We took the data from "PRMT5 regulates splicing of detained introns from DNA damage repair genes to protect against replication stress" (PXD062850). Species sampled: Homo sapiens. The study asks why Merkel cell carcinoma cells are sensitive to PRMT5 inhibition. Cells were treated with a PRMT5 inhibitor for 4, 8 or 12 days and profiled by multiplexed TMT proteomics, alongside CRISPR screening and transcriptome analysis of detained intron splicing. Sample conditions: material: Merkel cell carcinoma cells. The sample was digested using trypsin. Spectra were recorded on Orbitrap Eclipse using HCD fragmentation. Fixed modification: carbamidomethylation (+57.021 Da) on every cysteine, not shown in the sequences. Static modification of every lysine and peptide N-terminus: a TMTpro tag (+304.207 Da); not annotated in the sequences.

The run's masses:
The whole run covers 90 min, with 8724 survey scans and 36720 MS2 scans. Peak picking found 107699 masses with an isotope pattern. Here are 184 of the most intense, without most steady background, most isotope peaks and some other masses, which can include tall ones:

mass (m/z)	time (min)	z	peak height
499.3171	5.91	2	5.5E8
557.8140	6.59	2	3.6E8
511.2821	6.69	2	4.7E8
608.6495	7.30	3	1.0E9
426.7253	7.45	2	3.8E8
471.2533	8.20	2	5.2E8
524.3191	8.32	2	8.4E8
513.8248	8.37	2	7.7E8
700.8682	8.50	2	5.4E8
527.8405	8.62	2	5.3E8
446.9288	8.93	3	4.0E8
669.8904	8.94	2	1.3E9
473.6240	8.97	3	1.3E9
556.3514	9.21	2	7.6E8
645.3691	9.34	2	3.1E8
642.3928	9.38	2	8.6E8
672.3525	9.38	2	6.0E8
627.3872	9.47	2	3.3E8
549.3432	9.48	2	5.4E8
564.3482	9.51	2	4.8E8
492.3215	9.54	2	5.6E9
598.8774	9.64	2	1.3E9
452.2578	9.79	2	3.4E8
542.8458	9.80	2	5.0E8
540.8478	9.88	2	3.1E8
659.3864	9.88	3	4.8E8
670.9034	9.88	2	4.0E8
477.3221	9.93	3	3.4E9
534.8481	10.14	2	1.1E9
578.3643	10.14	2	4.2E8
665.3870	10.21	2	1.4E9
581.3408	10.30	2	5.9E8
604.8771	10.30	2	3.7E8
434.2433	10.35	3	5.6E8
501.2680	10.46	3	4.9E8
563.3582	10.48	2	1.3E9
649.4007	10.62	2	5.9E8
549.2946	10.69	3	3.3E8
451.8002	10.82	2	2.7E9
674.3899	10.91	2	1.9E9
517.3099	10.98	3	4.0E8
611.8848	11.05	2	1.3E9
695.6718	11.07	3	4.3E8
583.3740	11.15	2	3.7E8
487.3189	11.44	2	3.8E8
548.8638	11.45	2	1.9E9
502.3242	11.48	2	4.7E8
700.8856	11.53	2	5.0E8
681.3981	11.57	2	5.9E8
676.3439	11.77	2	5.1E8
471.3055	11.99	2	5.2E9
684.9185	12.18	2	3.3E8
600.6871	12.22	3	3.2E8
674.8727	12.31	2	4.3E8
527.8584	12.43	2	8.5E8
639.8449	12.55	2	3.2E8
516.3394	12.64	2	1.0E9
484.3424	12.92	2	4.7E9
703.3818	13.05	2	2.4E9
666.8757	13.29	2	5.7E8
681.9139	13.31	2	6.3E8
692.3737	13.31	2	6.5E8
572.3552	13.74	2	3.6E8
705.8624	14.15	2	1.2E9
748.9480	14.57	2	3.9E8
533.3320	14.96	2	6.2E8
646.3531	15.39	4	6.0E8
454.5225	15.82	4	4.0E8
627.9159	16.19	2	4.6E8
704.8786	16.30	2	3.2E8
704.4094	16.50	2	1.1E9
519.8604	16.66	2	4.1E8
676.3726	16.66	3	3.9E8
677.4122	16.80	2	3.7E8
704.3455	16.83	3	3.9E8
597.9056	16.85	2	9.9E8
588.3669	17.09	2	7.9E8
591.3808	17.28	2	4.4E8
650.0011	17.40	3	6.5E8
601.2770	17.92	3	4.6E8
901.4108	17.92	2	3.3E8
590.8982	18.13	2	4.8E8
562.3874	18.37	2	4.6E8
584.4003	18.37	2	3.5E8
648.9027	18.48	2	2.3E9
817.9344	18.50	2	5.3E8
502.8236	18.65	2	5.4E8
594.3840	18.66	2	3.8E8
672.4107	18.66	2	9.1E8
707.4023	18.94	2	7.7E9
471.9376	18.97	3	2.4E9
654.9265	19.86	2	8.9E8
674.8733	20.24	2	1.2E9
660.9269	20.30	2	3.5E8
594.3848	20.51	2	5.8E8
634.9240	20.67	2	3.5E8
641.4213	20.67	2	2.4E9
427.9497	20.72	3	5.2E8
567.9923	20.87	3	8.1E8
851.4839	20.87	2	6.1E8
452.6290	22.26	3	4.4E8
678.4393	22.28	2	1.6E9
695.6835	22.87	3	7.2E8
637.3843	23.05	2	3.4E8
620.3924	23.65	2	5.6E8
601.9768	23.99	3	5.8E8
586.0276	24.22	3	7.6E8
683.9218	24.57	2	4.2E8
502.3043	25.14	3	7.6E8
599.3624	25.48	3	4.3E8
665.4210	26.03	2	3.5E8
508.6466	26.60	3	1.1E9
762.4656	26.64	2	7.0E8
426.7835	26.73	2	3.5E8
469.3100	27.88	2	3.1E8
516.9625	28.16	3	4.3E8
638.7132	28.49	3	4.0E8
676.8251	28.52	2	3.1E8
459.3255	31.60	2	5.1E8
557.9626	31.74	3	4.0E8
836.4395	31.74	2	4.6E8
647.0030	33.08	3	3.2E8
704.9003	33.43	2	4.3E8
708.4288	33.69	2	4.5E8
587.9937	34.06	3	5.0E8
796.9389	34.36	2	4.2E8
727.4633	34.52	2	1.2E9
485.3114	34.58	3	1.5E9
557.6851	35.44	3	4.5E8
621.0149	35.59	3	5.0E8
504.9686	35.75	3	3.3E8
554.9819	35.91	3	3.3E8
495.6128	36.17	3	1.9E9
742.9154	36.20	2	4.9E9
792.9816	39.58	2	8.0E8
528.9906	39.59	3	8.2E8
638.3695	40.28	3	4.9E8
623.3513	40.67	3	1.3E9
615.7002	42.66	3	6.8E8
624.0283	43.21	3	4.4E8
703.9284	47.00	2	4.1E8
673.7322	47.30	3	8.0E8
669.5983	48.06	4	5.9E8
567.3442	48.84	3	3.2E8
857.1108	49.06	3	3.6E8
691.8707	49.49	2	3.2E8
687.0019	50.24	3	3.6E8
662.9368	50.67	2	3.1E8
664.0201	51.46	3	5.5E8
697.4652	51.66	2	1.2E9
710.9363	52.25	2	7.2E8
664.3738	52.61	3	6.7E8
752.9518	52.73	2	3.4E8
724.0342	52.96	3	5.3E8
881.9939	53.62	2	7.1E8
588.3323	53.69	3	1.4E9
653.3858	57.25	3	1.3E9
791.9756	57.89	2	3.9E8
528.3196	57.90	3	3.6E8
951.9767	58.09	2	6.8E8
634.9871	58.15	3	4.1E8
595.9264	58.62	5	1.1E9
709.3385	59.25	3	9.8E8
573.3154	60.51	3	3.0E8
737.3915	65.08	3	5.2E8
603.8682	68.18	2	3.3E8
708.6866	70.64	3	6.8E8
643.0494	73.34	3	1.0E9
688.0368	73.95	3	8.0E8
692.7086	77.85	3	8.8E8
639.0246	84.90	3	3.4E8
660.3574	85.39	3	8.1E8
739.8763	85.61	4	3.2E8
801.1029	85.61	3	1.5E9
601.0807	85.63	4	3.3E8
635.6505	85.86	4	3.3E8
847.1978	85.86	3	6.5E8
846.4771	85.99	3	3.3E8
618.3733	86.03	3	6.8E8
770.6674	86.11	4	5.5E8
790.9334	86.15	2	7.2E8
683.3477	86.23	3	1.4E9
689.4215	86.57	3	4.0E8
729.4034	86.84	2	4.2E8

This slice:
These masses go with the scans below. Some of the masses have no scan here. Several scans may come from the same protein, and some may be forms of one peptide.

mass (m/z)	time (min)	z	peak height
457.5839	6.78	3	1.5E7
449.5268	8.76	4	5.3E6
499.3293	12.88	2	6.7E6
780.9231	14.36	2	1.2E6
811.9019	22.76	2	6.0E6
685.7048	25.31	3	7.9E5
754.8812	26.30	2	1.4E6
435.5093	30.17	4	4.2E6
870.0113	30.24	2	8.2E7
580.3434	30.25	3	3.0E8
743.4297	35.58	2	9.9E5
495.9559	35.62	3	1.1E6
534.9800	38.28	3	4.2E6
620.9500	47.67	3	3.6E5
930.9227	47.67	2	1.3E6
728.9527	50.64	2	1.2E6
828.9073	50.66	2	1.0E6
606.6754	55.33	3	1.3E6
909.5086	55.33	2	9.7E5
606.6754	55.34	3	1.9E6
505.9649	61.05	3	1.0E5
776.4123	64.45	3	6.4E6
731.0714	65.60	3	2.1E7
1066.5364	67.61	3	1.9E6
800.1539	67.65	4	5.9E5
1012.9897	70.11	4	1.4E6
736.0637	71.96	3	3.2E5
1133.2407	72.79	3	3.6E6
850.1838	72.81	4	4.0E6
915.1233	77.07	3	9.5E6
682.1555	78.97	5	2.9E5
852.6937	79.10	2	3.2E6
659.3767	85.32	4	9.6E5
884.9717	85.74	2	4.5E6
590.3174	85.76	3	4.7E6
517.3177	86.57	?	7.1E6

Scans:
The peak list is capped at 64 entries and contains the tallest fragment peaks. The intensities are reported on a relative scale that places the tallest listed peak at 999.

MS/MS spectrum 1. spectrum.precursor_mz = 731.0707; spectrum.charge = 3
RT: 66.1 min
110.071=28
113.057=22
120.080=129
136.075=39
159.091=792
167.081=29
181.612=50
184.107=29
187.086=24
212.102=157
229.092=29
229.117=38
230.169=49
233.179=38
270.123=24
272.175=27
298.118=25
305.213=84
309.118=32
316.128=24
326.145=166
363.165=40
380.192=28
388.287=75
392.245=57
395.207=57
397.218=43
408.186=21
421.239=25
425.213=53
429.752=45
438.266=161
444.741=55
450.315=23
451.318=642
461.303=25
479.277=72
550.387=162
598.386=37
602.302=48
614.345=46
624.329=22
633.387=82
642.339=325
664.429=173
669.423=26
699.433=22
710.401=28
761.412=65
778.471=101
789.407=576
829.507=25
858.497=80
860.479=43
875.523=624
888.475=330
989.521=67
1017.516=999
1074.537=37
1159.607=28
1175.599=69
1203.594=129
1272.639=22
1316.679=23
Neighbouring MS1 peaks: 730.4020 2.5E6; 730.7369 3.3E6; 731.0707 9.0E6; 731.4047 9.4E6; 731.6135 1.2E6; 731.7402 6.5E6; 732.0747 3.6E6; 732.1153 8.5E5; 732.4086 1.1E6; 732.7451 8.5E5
Annotated peaks: {"F immonium": 120.080, "Y immonium": 136.075, "W immonium": 159.091, "PN-CO internal": 184.107, "PN internal": 212.102, "NN internal": 229.092, "VE internal": 229.117, "EW-H2O internal": 298.118, "cleaved tag": 305.213, "EW internal": 316.128, "PNN internal": 326.145, "b1": 392.245, "PNNV internal": 425.213, "y5-NH3++": 429.752, "y5++": 438.266, "y1": 451.318, "b2": 479.277, "y2": 550.387, "a3": 614.345, "b3-H2O": 624.329, "b3": 642.339, "y3": 664.429, "a4": 761.412, "y4": 778.471, "b4": 789.407, "y5-NH3": 858.497, "a5": 860.479, "y5": 875.523, "b5": 888.475, "a6": 989.521, "b6": 1017.516, "a7": 1175.599, "b7": 1203.594, "b8": 1316.679}
Proposed peptide: SSYFVEWIPNNVK 0.99

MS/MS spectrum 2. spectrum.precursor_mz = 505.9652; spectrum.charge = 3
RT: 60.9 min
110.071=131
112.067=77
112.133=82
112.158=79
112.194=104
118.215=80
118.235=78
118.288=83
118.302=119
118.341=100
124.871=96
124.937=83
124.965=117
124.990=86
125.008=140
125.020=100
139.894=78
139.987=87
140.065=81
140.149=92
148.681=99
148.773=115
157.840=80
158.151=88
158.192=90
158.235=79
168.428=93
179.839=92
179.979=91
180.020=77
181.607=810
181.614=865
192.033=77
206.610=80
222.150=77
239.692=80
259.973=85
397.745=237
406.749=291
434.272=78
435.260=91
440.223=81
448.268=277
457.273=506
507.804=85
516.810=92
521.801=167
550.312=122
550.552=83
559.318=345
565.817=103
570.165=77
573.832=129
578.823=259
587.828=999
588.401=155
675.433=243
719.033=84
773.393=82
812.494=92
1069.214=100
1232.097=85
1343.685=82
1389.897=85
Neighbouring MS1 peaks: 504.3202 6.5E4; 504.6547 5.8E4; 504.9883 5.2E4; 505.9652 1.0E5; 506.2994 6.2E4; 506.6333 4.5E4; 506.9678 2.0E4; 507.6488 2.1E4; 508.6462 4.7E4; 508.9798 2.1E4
Annotated peaks: {"H immonium": 110.071, "b5-H2O++": 397.745, "b5++": 406.749, "b6-H2O++": 448.268, "b6++": 457.273, "b7-H2O++": 521.801, "b8-H2O++": 550.312, "b8++": 559.318, "b9-H2O++": 578.823, "b9++": 587.828, "b3": 588.401, "b4": 675.433, "b5": 812.494}
Proposed peptide: AVLSHTFGGPLL 0.95

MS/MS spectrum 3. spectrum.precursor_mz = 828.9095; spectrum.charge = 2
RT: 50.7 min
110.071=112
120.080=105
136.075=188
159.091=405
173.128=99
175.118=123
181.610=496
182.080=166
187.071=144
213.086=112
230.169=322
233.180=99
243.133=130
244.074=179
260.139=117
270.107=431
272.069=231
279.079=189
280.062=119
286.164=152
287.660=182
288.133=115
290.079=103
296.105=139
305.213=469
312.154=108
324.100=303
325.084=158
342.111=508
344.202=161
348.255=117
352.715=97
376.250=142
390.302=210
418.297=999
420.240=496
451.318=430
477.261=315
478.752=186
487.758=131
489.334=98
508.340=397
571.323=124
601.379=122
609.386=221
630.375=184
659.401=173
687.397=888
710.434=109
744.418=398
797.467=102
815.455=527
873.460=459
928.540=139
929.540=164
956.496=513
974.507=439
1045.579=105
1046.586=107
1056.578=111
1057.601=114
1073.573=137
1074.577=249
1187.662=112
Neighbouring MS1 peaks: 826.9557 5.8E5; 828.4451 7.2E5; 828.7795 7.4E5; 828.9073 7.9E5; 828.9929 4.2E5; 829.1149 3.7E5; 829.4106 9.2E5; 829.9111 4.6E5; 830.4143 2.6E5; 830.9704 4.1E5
Annotated peaks: {"Y immonium": 136.075, "y1": 182.080, "cleaved tag": 305.213, "y2-H2O": 324.100, "y2": 342.111, "b1": 420.240, "b2": 477.261, "a4": 659.401, "b4": 687.397, "b5": 744.418, "b6": 873.460, "b7-H2O": 956.496, "b7": 974.507, "a8": 1045.579, "a8 isotope": 1046.586, "b8": 1073.573}
Proposed peptide: DGPLGETVLECY 0.99

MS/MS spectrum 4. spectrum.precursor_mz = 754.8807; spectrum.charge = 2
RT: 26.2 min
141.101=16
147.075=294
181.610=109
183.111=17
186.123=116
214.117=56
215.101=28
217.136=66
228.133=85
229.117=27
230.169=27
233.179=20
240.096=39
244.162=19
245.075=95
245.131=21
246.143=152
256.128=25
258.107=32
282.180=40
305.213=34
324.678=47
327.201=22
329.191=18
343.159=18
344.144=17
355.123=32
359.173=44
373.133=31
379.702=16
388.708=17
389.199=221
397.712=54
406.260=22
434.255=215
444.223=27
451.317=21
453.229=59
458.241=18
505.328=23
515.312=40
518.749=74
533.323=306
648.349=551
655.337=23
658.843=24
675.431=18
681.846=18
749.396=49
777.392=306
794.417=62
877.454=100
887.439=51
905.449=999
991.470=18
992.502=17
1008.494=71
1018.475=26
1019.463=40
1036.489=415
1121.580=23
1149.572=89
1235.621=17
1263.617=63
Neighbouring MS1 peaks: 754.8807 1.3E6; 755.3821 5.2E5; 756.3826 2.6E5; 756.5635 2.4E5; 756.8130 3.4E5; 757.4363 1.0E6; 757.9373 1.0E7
Annotated peaks: {"y1": 147.075, "NV-CO internal": 186.123, "NV internal": 214.117, "VD internal": 215.101, "ML-CO internal": 217.136, "y2-H2O": 228.133, "y2-NH3": 229.117, "EQ-H2O internal": 240.096, "DE internal": 245.075, "ML internal": 245.131, "y2": 246.143, "EQ internal": 258.107, "cleaved tag": 305.213, "LNV internal": 327.201, "y3-NH3": 343.159, "VDE internal": 344.144, "DEQ-H2O internal": 355.123, "MLN internal": 359.173, "DEQ internal": 373.133, "a1": 406.260, "b1": 434.255, "MLNV internal": 458.241, "a2": 505.328, "b2-H2O": 515.312, "b2": 533.323, "b3": 648.349, "a4": 749.396, "b4": 777.392, "a5": 877.454, "b5-H2O": 887.439, "b5": 905.449, "a6": 1008.494, "b6-H2O": 1018.475, "b6-NH3": 1019.463, "b6": 1036.489, "a7": 1121.580, "b7": 1149.572, "a8": 1235.621, "b8": 1263.617}
Proposed peptide: EVDEQMLNVQ 0.99

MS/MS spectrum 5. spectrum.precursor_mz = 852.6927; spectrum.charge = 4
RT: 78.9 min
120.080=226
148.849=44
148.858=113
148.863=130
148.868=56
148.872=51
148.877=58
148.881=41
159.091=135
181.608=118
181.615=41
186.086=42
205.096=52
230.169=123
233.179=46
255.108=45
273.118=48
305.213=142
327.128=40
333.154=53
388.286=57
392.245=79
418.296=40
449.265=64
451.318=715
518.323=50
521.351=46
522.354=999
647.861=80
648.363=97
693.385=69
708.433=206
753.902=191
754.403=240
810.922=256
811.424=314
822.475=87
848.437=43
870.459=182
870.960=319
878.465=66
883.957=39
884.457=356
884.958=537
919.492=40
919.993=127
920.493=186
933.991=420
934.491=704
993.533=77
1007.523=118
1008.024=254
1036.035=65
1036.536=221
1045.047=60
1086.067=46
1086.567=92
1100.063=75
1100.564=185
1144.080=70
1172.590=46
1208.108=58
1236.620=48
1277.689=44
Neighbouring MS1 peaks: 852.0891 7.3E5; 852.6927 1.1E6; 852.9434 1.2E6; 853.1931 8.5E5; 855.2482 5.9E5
Annotated peaks: {"F immonium": 120.080, "W immonium": 159.091, "GQ internal": 186.086, "FG internal": 205.096, "GQS-H2O internal": 255.108, "GQS internal": 273.118, "cleaved tag": 305.213, "PDN internal": 327.128, "FGQ internal": 333.154, "b1": 392.245, "b2": 449.265, "y1": 451.318, "a3": 518.323, "y2": 522.354, "b9++": 647.861, "b9++ isotope": 648.363, "b4": 693.385, "y3": 708.433, "b11++": 753.902, "b11++ isotope": 754.403, "b12++": 810.922, "y13-H2O++": 811.424, "y4": 822.475, "b6": 878.465, "b13++": 884.457, "y14-H2O++": 884.958, "y5-NH3": 919.492, "y5-NH3 isotope": 920.493, "b14++": 933.991, "b14++ isotope": 934.491, "y6": 993.533, "b15++": 1007.523, "b15++ isotope": 1008.024, "b16++": 1036.035, "b16++ isotope": 1036.536, "b17++": 1100.063, "b17++ isotope": 1100.564, "b9-NH3": 1277.689}
Proposed peptide: SGPFGQIFRPDNFVFGQSGAGNNWAK with an M+1 precursor 0.85

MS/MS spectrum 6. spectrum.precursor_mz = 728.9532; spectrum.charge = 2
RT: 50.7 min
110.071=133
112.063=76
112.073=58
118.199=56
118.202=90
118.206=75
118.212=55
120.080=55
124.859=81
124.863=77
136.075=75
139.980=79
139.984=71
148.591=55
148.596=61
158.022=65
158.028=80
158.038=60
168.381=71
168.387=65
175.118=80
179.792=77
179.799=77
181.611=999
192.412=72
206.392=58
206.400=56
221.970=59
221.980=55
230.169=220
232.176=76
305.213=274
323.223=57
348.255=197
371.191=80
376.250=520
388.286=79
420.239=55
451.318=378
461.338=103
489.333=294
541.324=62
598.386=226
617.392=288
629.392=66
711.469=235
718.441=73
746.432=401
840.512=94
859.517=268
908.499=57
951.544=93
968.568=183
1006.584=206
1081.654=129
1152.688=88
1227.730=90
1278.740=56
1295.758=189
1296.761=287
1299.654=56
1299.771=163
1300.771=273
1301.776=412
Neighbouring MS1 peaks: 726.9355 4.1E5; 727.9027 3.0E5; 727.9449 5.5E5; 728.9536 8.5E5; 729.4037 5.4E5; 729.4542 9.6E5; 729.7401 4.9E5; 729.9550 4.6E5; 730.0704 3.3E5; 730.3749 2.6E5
Annotated peaks: {"F immonium": 120.080, "cleaved tag": 305.213, "a1": 348.255, "IQE internal": 371.191, "b1": 376.250, "y1": 451.318, "a2": 461.338, "b2": 489.333, "y2": 598.386, "b3": 617.392, "y3": 711.469, "a4": 718.441, "b4": 746.432, "y4": 840.512, "b5": 859.517, "y5-NH3": 951.544, "y5": 968.568, "b6": 1006.584, "y6": 1081.654}
Proposed peptide: AIQELFK 0.99

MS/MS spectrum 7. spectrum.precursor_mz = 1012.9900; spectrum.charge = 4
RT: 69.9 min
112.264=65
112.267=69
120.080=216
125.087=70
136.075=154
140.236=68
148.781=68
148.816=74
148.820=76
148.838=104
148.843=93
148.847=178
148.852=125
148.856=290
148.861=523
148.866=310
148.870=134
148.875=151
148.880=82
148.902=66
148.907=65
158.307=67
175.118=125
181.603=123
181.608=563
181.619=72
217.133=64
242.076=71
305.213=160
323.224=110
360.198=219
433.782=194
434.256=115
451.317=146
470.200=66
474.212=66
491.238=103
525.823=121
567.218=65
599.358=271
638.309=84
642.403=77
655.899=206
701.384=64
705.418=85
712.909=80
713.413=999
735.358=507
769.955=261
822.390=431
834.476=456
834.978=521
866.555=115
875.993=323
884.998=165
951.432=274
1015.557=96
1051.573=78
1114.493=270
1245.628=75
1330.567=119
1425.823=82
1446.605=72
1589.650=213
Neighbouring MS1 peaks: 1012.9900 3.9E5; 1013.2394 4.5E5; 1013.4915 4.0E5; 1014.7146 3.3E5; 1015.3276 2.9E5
Annotated peaks: {"F immonium": 120.080, "Y immonium": 136.075, "y1": 175.118, "cleaved tag": 305.213, "y4": 360.198, "b2++": 433.782, "b1": 434.256, "y5-NH3": 474.212, "y5": 491.238, "b4++": 525.823, "b5++": 599.358, "y6": 638.309, "b6++": 655.899, "b7++": 713.413, "y7": 735.358, "b8++": 769.955, "y8": 822.390, "b9++": 834.476, "b9++ isotope": 834.978, "b2": 866.555, "b10-H2O++": 875.993, "b10++": 884.998, "y9": 951.432, "b12++": 1015.557, "y10": 1114.493, "y12": 1330.567, "b7": 1425.823, "y15": 1589.650}
Proposed peptide: EKPSFIDLETFNAGSDVGSDSEYESPFMGGAR with an M+1 precursor 0.98

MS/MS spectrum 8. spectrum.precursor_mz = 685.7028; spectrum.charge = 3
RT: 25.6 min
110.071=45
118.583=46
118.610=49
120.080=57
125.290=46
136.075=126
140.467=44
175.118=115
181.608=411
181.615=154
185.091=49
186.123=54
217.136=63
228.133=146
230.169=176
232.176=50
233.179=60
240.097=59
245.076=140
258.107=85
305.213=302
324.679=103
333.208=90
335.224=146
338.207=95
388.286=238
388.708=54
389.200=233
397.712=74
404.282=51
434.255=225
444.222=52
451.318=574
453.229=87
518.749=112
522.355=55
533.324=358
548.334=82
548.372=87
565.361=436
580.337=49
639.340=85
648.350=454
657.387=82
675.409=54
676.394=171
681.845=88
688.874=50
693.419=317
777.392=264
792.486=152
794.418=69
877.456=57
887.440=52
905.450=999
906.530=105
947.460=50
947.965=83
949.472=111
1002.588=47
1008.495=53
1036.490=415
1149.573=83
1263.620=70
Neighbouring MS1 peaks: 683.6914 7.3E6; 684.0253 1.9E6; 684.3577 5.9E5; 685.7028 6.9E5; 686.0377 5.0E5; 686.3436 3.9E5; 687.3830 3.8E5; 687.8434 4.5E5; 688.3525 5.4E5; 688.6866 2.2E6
Relative to scan 4, this peptide measures about 546.34 Da heavier. The peaks in common include scan 4's b1, b2, b3, b4, b5, b6, b7 and b8. Shifted by that mass: that scan's y1 to 693.419 (y3 here), y2 to 792.486 (y4 here).
Annotated peaks: {"LN internal": 228.133, "EQ-H2O internal": 240.097, "DE internal": 245.076, "EQ internal": 258.107, "cleaved tag": 305.213, "b1": 434.255, "y1": 451.318, "b2": 533.324, "y2-NH3": 548.334, "y2": 565.361, "b3": 648.350, "y3-H2O": 675.409, "y3-NH3": 676.394, "y3": 693.419, "b4": 777.392, "y4": 792.486, "a5": 877.456, "b5-H2O": 887.440, "b5": 905.450, "y5": 906.530, "y6-NH3": 1002.588, "a6": 1008.495, "b6": 1036.490, "b7": 1149.573, "b8": 1263.620}
Proposed peptide: EVDEQMLNVQNK 0.99

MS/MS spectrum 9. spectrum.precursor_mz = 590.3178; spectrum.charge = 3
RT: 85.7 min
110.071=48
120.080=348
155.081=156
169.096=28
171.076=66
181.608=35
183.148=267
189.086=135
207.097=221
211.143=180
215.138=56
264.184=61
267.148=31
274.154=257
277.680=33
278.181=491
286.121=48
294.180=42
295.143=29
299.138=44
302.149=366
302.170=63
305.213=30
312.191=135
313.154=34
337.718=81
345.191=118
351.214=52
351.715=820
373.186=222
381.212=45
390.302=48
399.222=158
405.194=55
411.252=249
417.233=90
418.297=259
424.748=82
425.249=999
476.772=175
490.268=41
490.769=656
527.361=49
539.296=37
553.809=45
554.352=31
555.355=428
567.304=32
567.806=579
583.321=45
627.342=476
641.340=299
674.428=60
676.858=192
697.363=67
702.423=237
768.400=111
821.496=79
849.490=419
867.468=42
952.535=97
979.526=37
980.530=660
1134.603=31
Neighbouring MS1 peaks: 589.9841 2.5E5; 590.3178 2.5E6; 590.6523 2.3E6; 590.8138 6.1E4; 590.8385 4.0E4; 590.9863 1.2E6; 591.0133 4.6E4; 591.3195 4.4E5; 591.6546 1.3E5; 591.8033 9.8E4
Annotated peaks: {"H immonium": 110.071, "F immonium": 120.080, "PG internal": 155.081, "AP internal": 169.096, "PL-CO internal": 183.148, "y2-H2O": 189.086, "y2": 207.097, "PL internal": 211.143, "LT internal": 215.138, "FF-CO internal": 267.148, "b2++": 278.181, "MPG internal": 286.121, "PLT-H2O internal": 294.180, "FF internal": 295.143, "PGF internal": 302.149, "y3-H2O": 302.170, "cleaved tag": 305.213, "PLT internal": 312.191, "b3++": 351.715, "PGFA internal": 373.186, "a1": 390.302, "y4-H2O": 399.222, "y4": 417.233, "b1": 418.297, "b4++": 425.249, "b5++": 490.769, "a2": 527.361, "b6++": 539.296, "b2": 555.355, "b7++": 567.806, "PGFAPL internal": 583.321, "b8++": 641.340, "a3": 674.428, "b9++": 676.858, "b3": 702.423, "a4": 821.496, "b4": 849.490, "a5": 952.535, "b5": 980.530, "b7": 1134.603}
Proposed peptide: LHFFMPGFAPLTS 0.99

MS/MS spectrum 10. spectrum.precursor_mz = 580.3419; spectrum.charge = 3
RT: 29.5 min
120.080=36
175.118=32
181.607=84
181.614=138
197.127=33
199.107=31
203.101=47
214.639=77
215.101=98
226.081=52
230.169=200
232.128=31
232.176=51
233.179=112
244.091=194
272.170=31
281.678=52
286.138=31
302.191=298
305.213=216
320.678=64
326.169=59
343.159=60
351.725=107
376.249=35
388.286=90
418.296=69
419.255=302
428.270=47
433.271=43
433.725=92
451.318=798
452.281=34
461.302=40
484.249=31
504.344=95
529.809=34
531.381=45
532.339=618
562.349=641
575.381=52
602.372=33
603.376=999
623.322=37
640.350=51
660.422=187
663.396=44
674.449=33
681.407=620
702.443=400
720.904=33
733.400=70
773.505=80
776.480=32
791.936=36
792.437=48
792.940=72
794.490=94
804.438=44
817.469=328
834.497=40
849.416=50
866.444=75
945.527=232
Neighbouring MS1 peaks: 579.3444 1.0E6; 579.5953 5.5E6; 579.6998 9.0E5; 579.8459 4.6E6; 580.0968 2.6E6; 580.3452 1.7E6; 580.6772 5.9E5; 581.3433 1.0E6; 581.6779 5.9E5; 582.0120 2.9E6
Annotated peaks: {"VD internal": 215.101, "DQ internal": 244.091, "y2-H2O++": 281.678, "AVD internal": 286.138, "cleaved tag": 305.213, "VDQ internal": 343.159, "b1": 419.255, "y1": 451.318, "a2": 504.344, "b2": 532.339, "y2-H2O": 562.349, "a3": 575.381, "b3": 603.376, "y3-H2O": 663.396, "a4": 674.449, "y3": 681.407, "b4": 702.443, "y4-H2O": 776.480, "y4": 794.490, "b5": 817.469, "b6": 945.527}
Proposed peptide: NIAVDQLTEK 0.99

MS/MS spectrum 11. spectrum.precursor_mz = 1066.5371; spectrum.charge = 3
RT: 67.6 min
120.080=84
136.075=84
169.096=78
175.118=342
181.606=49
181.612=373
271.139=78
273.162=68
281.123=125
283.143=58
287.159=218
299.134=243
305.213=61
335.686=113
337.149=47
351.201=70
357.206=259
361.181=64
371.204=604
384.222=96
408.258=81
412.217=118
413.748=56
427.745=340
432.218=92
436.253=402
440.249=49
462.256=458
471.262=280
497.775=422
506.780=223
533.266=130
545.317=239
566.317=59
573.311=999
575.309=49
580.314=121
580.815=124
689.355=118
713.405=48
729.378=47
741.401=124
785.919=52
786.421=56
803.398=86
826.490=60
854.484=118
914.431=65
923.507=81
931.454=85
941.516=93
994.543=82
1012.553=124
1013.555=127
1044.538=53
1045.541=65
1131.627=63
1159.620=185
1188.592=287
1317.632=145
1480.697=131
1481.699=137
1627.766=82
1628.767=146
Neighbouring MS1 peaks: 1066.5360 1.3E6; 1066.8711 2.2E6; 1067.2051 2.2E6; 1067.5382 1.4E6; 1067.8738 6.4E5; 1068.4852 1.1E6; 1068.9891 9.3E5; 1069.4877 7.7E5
Annotated peaks: {"F immonium": 120.080, "Y immonium": 136.075, "PA internal": 169.096, "y1": 175.118, "NGV internal": 271.139, "PSN-H2O internal": 281.123, "b2++": 287.159, "PSN internal": 299.134, "cleaved tag": 305.213, "b3++": 335.686, "y3": 361.181, "b4++": 371.204, "a1": 408.258, "PSNI internal": 412.217, "b5++": 427.745, "y4": 432.218, "b1": 436.253, "PALSA internal": 440.249, "b6-H2O++": 462.256, "b6++": 471.262, "b7-H2O++": 497.775, "b7++": 506.780, "y5": 533.266, "a2": 545.317, "b2": 573.311, "b8++": 580.314, "b8++ isotope": 580.815, "y7": 689.355, "a4": 713.405, "b11++": 729.378, "b4": 741.401, "b12++": 785.919, "b12++ isotope": 786.421, "y8": 803.398, "a5": 826.490, "b5": 854.484, "y9-NH3": 914.431, "b6-H2O": 923.507, "y9": 931.454, "b6": 941.516, "b7-H2O": 994.543, "b7": 1012.553, "b7 isotope": 1013.555, "y10": 1044.538, "y10 isotope": 1045.541, "a8": 1131.627, "b8": 1159.620, "y12": 1188.592, "y13": 1317.632, "y14": 1480.697, "y14 isotope": 1481.699, "y15": 1627.766, "y15 isotope": 1628.767}
Proposed peptide: MHPALSAFPSNIFYEGSLQNGVTAADR 0.99

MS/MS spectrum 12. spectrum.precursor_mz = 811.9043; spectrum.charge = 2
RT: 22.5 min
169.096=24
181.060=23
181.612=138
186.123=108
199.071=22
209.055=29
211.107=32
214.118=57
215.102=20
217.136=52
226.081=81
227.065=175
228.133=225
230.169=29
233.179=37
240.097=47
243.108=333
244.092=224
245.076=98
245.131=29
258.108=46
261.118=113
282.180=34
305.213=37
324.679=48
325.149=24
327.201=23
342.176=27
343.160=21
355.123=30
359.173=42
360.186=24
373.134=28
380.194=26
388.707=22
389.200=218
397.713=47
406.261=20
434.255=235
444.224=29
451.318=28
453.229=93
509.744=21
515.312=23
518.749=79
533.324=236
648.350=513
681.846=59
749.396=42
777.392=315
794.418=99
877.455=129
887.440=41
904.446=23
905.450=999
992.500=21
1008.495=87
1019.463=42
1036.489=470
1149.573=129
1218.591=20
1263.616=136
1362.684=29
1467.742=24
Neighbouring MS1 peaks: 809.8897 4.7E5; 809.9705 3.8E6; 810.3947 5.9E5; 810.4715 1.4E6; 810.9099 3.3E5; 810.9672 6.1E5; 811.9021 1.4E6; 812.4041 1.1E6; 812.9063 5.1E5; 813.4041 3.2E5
Compared with scan 4, the neutral mass is about 114.05 Da heavier. Shared peaks include scan 4's b1, b2, b3, b4, b5, b6, b7 and b8. Moved by the same mass: that scan's y1 to 261.118 (y2 here), y2 to 360.186 (y3 here).
Annotated peaks: {"NV-CO internal": 186.123, "NV internal": 214.118, "VD internal": 215.102, "ML-CO internal": 217.136, "DE-H2O internal": 227.065, "LN internal": 228.133, "EQ-H2O internal": 240.097, "y2-H2O": 243.108, "y2-NH3": 244.092, "DE internal": 245.076, "ML internal": 245.131, "EQ internal": 258.108, "y2": 261.118, "cleaved tag": 305.213, "LNV internal": 327.201, "y3-H2O": 342.176, "y3-NH3": 343.160, "DEQ-H2O internal": 355.123, "MLN internal": 359.173, "y3": 360.186, "DEQ internal": 373.134, "a1": 406.261, "b1": 434.255, "b2-H2O": 515.312, "b2": 533.324, "b3": 648.350, "a4": 749.396, "b4": 777.392, "a5": 877.455, "b5-H2O": 887.440, "b5": 905.450, "a6": 1008.495, "b6-NH3": 1019.463, "b6": 1036.489, "b7": 1149.573, "b8": 1263.616, "b9": 1362.684}
Proposed peptide: EVDEQMLNVQN 0.99

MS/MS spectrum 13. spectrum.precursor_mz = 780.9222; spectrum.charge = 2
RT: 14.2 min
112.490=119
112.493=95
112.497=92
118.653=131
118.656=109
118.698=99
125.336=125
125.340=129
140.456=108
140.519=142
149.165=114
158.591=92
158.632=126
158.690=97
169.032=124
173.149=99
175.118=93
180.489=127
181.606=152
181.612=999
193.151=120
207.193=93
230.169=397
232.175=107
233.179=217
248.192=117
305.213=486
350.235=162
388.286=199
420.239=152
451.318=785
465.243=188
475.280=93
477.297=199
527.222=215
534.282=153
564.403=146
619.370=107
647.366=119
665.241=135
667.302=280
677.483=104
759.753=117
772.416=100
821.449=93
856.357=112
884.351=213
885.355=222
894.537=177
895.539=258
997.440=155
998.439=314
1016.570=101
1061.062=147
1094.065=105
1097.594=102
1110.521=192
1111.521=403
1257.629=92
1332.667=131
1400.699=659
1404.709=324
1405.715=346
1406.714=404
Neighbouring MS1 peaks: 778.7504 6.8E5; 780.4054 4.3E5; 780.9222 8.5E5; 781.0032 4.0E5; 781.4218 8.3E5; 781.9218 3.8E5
Annotated peaks: {"cleaved tag": 305.213, "y1": 451.318, "b1": 465.243, "y2": 564.403, "b3": 667.302, "y3": 677.483, "a5": 856.357, "b5": 884.351, "b5 isotope": 885.355, "y5": 894.537, "b6": 997.440, "b7": 1110.521}
Proposed peptide: CSDGCLIK 0.98

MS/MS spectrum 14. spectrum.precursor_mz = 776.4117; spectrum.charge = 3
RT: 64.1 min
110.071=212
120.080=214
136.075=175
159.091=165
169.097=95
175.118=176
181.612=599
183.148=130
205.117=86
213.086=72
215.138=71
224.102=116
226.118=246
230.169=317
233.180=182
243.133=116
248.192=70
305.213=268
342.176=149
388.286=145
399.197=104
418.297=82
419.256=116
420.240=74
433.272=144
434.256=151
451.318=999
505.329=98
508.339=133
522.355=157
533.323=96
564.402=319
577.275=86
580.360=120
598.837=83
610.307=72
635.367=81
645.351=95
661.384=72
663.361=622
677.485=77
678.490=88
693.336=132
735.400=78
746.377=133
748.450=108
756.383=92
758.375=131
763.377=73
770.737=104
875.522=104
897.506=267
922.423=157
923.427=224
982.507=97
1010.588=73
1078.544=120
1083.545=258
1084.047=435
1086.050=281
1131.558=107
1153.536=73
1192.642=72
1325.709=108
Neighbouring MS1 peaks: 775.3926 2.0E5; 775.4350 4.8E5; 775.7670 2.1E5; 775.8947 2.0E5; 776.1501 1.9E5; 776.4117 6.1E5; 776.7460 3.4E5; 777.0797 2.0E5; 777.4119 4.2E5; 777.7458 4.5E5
Annotated peaks: -
Proposed peptide: unidentified

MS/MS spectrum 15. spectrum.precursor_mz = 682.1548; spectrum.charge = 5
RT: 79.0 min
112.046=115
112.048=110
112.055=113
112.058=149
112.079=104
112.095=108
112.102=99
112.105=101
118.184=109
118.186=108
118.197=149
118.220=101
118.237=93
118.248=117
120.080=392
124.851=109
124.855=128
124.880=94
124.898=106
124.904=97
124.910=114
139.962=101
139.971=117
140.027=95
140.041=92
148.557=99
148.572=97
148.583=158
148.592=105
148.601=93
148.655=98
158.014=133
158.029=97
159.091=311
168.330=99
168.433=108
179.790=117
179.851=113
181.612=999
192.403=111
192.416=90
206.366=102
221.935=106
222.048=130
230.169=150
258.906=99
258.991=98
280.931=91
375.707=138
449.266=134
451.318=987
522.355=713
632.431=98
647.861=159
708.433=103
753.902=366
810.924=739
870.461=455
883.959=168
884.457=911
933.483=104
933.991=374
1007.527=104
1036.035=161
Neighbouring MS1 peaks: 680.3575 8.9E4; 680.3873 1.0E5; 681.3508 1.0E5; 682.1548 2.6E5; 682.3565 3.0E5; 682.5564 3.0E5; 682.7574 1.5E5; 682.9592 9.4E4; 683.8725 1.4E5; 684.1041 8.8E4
Annotated peaks: {"F immonium": 120.080, "W immonium": 159.091, "b2": 449.266, "y1": 451.318, "y2": 522.355, "b9++": 647.861, "y3": 708.433, "b11++": 753.902, "b12++": 810.924, "b13++": 884.457, "b14++": 933.991, "b15++": 1007.527, "b16++": 1036.035}
Proposed peptide: SGPFGQIFRPDNFVFGQSGAGNNWAK 0.90

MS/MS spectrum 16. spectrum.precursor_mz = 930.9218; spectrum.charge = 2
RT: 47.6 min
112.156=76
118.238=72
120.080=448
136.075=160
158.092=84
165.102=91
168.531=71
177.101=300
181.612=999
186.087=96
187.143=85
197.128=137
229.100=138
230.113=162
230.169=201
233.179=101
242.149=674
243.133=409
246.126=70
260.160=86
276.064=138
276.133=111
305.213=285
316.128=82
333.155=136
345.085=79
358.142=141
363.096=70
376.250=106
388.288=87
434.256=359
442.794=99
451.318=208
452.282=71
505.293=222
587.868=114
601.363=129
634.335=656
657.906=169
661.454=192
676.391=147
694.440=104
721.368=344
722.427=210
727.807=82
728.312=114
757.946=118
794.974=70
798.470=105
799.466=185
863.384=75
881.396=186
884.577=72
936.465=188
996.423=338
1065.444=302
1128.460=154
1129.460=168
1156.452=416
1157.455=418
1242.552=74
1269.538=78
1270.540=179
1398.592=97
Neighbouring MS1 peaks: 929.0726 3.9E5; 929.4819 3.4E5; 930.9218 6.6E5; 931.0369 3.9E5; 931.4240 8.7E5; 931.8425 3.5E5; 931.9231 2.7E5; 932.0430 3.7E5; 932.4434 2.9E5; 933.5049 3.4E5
Annotated peaks: {"F immonium": 120.080, "y2-H2O": 242.149, "y2-NH3": 243.133, "y2": 260.160, "cleaved tag": 305.213, "QGF internal": 333.155, "SCD-H2O internal": 345.085, "SCD internal": 363.096, "b1": 434.256, "b2": 505.293, "b3": 634.335, "b4": 721.368, "b5-H2O": 863.384, "b5": 881.396, "b6": 996.423, "a7": 1128.460, "a7 isotope": 1129.460, "b7": 1156.452, "b7 isotope": 1157.455, "b8": 1269.538}
Proposed peptide: EAESCDCLQGFQL 0.99

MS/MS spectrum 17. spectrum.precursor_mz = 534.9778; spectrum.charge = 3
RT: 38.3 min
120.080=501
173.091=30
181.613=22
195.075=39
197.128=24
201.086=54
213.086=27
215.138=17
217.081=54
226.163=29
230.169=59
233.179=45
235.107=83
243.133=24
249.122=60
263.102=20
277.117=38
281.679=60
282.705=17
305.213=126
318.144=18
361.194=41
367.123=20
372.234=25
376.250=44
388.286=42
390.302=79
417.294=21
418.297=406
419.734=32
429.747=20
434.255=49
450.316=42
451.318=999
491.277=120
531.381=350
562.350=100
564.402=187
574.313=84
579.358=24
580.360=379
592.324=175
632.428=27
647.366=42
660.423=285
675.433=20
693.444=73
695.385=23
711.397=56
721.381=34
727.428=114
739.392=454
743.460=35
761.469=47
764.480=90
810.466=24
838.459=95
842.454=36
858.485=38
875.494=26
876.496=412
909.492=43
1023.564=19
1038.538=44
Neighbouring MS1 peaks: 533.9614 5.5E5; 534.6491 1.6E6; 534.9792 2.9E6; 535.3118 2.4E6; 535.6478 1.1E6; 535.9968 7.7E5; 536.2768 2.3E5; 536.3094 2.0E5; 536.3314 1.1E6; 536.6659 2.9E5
Annotated peaks: {"F immonium": 120.080, "IE-CO internal": 215.138, "TD internal": 217.081, "y1++": 226.163, "DF-CO internal": 235.107, "IE internal": 243.133, "FE-CO internal": 249.122, "DF internal": 263.102, "FE internal": 277.117, "y2-H2O++": 281.679, "cleaved tag": 305.213, "a1": 390.302, "b1": 418.297, "y1": 451.318, "b2": 531.381, "y2-H2O": 562.350, "y2": 580.360, "a3": 632.428, "b3": 660.423, "y3": 727.428, "b4-H2O": 743.460, "b4": 761.469, "y4": 842.454, "b5-H2O": 858.485, "b5": 876.496, "b6": 1023.564}
Proposed peptide: IIETDFEK 0.99

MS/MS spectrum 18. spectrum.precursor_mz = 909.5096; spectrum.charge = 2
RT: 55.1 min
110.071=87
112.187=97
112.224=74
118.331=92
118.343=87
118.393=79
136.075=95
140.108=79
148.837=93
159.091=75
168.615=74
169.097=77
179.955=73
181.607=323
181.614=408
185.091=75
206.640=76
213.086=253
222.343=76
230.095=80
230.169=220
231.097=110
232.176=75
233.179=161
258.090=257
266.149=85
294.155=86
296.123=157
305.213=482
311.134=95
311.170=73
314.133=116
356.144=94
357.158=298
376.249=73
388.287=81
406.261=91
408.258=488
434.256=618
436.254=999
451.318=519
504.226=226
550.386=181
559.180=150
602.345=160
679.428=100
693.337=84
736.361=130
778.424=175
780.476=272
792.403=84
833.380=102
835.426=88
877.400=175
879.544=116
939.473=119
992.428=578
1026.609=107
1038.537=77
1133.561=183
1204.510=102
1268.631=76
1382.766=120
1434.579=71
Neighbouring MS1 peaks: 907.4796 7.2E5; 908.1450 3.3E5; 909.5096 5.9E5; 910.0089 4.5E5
Annotated peaks: {"cleaved tag": 305.213, "PCV internal": 357.158, "a1": 408.258, "b1": 436.254, "y1": 451.318, "PCVF internal": 504.226, "y2": 550.386, "y3": 679.428, "b3": 693.337, "y4": 780.476, "b4": 792.403, "y5": 879.544, "b5": 939.473, "y6": 1026.609, "b6": 1038.537, "b8": 1268.631, "y9": 1382.766}
Proposed peptide: MPCVFVTEVK 0.99

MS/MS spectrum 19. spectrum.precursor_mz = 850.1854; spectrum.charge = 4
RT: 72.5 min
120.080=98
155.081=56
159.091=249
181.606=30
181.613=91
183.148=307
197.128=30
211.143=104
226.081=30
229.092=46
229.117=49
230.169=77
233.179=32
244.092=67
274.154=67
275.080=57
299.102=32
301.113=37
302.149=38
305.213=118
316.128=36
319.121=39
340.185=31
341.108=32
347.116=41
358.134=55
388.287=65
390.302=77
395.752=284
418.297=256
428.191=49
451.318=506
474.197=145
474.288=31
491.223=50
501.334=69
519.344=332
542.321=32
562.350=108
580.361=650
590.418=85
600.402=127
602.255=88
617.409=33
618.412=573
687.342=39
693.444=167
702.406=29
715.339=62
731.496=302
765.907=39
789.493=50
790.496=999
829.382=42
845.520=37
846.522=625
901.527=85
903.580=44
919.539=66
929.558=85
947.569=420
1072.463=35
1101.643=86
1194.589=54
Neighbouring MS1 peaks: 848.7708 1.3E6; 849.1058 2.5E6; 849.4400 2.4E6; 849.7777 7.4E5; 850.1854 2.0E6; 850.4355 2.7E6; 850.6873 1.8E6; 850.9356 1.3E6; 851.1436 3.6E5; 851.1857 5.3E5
Annotated peaks: {"F immonium": 120.080, "PG internal": 155.081, "W immonium": 159.091, "PI-CO internal": 183.148, "PI internal": 211.143, "NN internal": 229.092, "ID internal": 229.117, "DQ internal": 244.092, "NC internal": 275.080, "GDQ internal": 301.113, "PGF internal": 302.149, "cleaved tag": 305.213, "WE internal": 316.128, "CW-CO internal": 319.121, "EPI internal": 340.185, "CW internal": 347.116, "NNE internal": 358.134, "a1": 390.302, "y4++": 395.752, "b1": 418.297, "y1": 451.318, "PGFGD internal": 474.197, "b2-H2O": 501.334, "b2": 519.344, "y2-H2O": 562.350, "y2": 580.361, "a3": 590.418, "b3-H2O": 600.402, "PGFGDQ internal": 602.255, "b3": 618.412, "y3": 693.444, "b4": 731.496, "y4": 790.496, "b5": 846.522, "y5-H2O": 901.527, "y5": 919.539, "b6-H2O": 929.558, "b6": 947.569, "b8": 1101.643}
Proposed peptide: LTVIDTPGFGDQINNENCWEPIEK 0.99

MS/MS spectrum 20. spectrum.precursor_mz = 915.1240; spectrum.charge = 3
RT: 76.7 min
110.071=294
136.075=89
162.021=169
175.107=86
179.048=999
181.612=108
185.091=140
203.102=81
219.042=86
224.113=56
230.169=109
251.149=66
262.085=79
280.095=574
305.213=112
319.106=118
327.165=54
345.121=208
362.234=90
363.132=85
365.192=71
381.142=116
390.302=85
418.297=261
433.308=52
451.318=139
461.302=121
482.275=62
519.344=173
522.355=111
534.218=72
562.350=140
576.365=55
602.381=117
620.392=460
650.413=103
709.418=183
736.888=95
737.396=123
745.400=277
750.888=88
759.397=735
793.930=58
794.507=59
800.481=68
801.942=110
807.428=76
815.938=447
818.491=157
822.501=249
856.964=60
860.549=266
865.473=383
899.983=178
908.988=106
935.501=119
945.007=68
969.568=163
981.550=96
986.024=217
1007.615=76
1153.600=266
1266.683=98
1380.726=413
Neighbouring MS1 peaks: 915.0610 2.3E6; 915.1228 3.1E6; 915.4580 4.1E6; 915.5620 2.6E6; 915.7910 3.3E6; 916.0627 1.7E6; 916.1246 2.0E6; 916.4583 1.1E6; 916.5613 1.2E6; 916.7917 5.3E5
Annotated peaks: {"H immonium": 110.071, "Y immonium": 136.075, "TT-CO internal": 175.107, "y1": 179.048, "TT-H2O internal": 185.091, "TT internal": 203.102, "HL internal": 251.149, "y2-H2O": 262.085, "y2": 280.095, "cleaved tag": 305.213, "y3-H2O": 363.132, "LNH internal": 365.192, "y3": 381.142, "a1": 390.302, "b1": 418.297, "b2": 519.344, "PTYGD internal": 534.218, "b3-H2O": 602.381, "b3": 620.392, "b11-NH3++": 750.888, "b11++": 759.397, "b5-H2O": 800.481, "b12-NH3++": 807.428, "b12++": 815.938, "b5": 818.491, "b13-NH3++": 856.964, "b13++": 865.473, "b14-H2O++": 899.983, "b14++": 908.988, "b15-H2O++": 935.501, "b6": 981.550, "b16-H2O++": 986.024, "b8": 1153.600, "b9": 1266.683, "b10": 1380.726}
Proposed peptide: LTTPTYGDLNHLVSATMSGVTTC 0.99

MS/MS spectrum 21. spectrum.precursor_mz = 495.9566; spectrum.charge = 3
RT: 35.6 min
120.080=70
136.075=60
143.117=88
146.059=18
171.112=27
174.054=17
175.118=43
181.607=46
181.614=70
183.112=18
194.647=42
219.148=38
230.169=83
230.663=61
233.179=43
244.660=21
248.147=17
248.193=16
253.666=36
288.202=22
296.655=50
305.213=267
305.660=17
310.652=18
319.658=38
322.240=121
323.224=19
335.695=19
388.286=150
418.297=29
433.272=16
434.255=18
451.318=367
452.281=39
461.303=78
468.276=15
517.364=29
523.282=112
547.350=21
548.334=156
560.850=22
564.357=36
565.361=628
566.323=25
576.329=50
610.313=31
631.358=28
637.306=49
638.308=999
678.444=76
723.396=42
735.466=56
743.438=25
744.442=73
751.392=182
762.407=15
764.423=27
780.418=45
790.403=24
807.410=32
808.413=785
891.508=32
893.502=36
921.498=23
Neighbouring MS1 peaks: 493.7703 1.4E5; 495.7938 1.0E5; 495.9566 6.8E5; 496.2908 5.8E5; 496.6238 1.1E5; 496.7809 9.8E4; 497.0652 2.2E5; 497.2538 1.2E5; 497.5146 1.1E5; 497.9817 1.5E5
Annotated peaks: {"LG-CO internal": 143.117, "LG internal": 171.112, "cleaved tag": 305.213, "y1": 451.318, "b1": 523.282, "y2-H2O": 547.350, "y2-NH3": 548.334, "y2": 565.361, "a2": 610.313, "b2": 638.308, "y3": 678.444, "a3": 723.396, "y4": 735.466, "b3": 751.392, "a4": 780.418, "b4-H2O": 790.403, "b4": 808.413, "a5": 893.502, "b5": 921.498}
Proposed peptide: W[+31.9898]DLGLNK 0.90

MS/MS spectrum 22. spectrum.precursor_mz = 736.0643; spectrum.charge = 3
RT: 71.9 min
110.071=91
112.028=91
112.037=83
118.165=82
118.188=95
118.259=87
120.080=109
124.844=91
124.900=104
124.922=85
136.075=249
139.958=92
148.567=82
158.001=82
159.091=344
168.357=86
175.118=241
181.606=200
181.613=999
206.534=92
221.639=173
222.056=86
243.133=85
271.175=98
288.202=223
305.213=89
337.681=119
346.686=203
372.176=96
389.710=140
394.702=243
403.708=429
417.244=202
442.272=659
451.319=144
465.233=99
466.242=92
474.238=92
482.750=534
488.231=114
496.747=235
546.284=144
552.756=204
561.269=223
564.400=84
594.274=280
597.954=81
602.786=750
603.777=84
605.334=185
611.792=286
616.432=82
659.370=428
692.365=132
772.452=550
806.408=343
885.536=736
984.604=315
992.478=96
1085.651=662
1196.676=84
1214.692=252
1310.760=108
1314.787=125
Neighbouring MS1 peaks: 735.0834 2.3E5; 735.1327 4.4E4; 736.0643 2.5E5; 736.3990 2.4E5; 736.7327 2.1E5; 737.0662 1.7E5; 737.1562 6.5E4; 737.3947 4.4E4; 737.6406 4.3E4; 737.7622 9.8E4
Annotated peaks: {"H immonium": 110.071, "Y immonium": 136.075, "W immonium": 159.091, "y1": 175.118, "b1++": 221.639, "LE internal": 243.133, "y2-NH3": 271.175, "y2": 288.202, "cleaved tag": 305.213, "b3-H2O++": 337.681, "b3++": 346.686, "LEE internal": 372.176, "b4-H2O++": 394.702, "b4++": 403.708, "y3": 417.244, "b1": 442.272, "b5-NH3++": 488.231, "b5++": 496.747, "y4": 546.284, "b6-NH3++": 552.756, "b6++": 561.269, "b7-H2O++": 602.786, "b2": 605.334, "b7++": 611.792, "y5": 659.370, "b3": 692.365, "y6": 772.452, "b4": 806.408, "y7": 885.536, "y8": 984.604, "b5": 992.478, "y9": 1085.651, "y10-H2O": 1196.676, "y10": 1214.692}
Proposed peptide: HYSNWETVLILEELR 0.99

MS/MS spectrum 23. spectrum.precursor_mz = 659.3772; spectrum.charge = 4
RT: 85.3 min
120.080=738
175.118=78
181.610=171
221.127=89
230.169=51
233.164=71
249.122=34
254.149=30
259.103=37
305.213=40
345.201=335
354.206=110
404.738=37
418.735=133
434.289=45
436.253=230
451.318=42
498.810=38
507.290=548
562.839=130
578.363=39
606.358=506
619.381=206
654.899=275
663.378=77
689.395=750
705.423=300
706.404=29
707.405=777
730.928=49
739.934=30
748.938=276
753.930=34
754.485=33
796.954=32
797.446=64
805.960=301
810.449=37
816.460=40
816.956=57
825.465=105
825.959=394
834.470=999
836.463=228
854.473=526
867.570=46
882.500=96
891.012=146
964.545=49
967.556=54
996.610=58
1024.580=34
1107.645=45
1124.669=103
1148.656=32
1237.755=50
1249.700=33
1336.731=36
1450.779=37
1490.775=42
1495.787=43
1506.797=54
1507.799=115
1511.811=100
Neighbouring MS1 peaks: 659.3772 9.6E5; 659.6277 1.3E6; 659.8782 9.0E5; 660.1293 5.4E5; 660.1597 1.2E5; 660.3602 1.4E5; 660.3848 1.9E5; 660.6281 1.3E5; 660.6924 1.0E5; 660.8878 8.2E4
Annotated peaks: {"F immonium": 120.080, "y1": 175.118, "TF-CO internal": 221.127, "TF internal": 249.122, "GNS internal": 259.103, "cleaved tag": 305.213, "y4++": 434.289, "b1": 436.253, "y5++": 498.810, "b2": 507.290, "y6++": 562.839, "a3": 578.363, "b3": 606.358, "y7++": 619.381, "y8++": 654.899, "b4-H2O": 689.395, "y9++": 705.423, "b4": 707.405, "y10-H2O++": 739.934, "y10++": 748.938, "y3": 754.485, "y11-H2O++": 796.954, "y11-NH3++": 797.446, "y11++": 805.960, "y12-H2O++": 825.465, "y12-NH3++": 825.959, "y12++": 834.470, "b5-H2O": 836.463, "b5": 854.473, "y4": 867.570, "y13-NH3++": 882.500, "y13++": 891.012, "y14++": 964.545, "b6": 967.556, "y5": 996.610, "b7": 1024.580, "y6-NH3": 1107.645, "y6": 1124.669, "y7": 1237.755}
Proposed peptide: MAVTFIGNSTAIQELFKR 0.99

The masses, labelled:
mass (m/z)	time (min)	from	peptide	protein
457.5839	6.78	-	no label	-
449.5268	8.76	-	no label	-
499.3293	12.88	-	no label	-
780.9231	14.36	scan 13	CSDGCLIK	RLIG1
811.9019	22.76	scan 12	EVDEQMLNVQN	TUBB (or a close relative)
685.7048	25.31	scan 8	EVDEQMLNVQNK	TUBB (or a close relative)
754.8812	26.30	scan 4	EVDEQMLNVQ	TUBB (or a close relative)
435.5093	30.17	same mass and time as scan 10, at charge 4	NIAVDQLTEK	UPF1
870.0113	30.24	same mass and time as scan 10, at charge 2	NIAVDQLTEK	UPF1
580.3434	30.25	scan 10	NIAVDQLTEK	UPF1
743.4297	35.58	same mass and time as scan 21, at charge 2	W[+31.9898]DLGLNK	UPF1
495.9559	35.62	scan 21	W[+31.9898]DLGLNK	UPF1
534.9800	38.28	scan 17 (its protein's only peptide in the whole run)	IIETDFEK	SLC39A3 (rests on one peptide)
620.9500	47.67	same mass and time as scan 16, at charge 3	EAESCDCLQGFQL	TUBB (or a close relative)
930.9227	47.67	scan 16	EAESCDCLQGFQL	TUBB (or a close relative)
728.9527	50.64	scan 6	AIQELFK	TUBB (or a close relative)
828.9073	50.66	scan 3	DGPLGETVLECY	UPF1
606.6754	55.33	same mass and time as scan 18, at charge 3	MPCVFVTEVK	RLIG1
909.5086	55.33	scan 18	MPCVFVTEVK	RLIG1
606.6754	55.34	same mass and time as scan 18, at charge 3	MPCVFVTEVK	RLIG1
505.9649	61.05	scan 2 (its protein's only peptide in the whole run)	AVLSHTFGGPLL	ZNF385A (rests on one peptide)
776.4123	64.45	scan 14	no label	-
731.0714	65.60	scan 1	SSYFVEWIPNNVK	TUBB (or a close relative)
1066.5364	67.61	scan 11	MHPALSAFPSNIFYEGSLQNGVTAADR	UPF1
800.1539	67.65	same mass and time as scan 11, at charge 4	MHPALSAFPSNIFYEGSLQNGVTAADR	UPF1
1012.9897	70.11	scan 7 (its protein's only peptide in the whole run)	EKPSFIDLETFNAGSDVGSDSEYESPFMGGAR with an M+1 precursor	SLC39A3 (rests on one peptide)
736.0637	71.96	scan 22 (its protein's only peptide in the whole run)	HYSNWETVLILEELR	NT5DC1 (rests on one peptide)
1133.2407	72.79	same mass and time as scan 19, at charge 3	LTVIDTPGFGDQINNENCWEPIEK	SEPTIN3
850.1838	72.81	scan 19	LTVIDTPGFGDQINNENCWEPIEK	SEPTIN3
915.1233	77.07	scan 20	LTTPTYGDLNHLVSATMSGVTTC	TUBB (or a close relative)
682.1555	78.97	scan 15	SGPFGQIFRPDNFVFGQSGAGNNWAK	TUBB (or a close relative)
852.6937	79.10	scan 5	SGPFGQIFRPDNFVFGQSGAGNNWAK with an M+1 precursor	TUBB (or a close relative)
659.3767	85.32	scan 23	MAVTFIGNSTAIQELFKR	TUBB
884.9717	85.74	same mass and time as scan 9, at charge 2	LHFFMPGFAPLTS	TUBB (or a close relative)
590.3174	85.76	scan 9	LHFFMPGFAPLTS	TUBB (or a close relative)
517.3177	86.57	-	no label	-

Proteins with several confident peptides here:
- Scans 1, 4, 5, 6, 8, 9, 12, 15, 16, 20 and 23: 10 peptides of Tubulin beta chain (TUBB, P07437). These scans cover residues 78-103, 123-135, 217-239, 263-275, 325-336, 338-350 and 363-380 of its 444 residues. 9 of the peptides could also come from a close relative.
- Scans 3, 10, 11 and 21: 4 peptides of Regulator of nonsense transcripts 1 (UPF1, Q92900). These scans cover residues 173-184, 333-339, 535-544 and 715-741 of its 1129 residues.
- Scans 7 and 17: 2 peptides of Zinc transporter ZIP3 (SLC39A3, Q9BRY0). These scans cover residues 29-36 and 111-142 of its 314 residues.
- Scans 13 and 18: 2 peptides of RNA ligase 1 (RLIG1, Q8N999). These scans cover residues 11-20 and 256-263 of its 325 residues.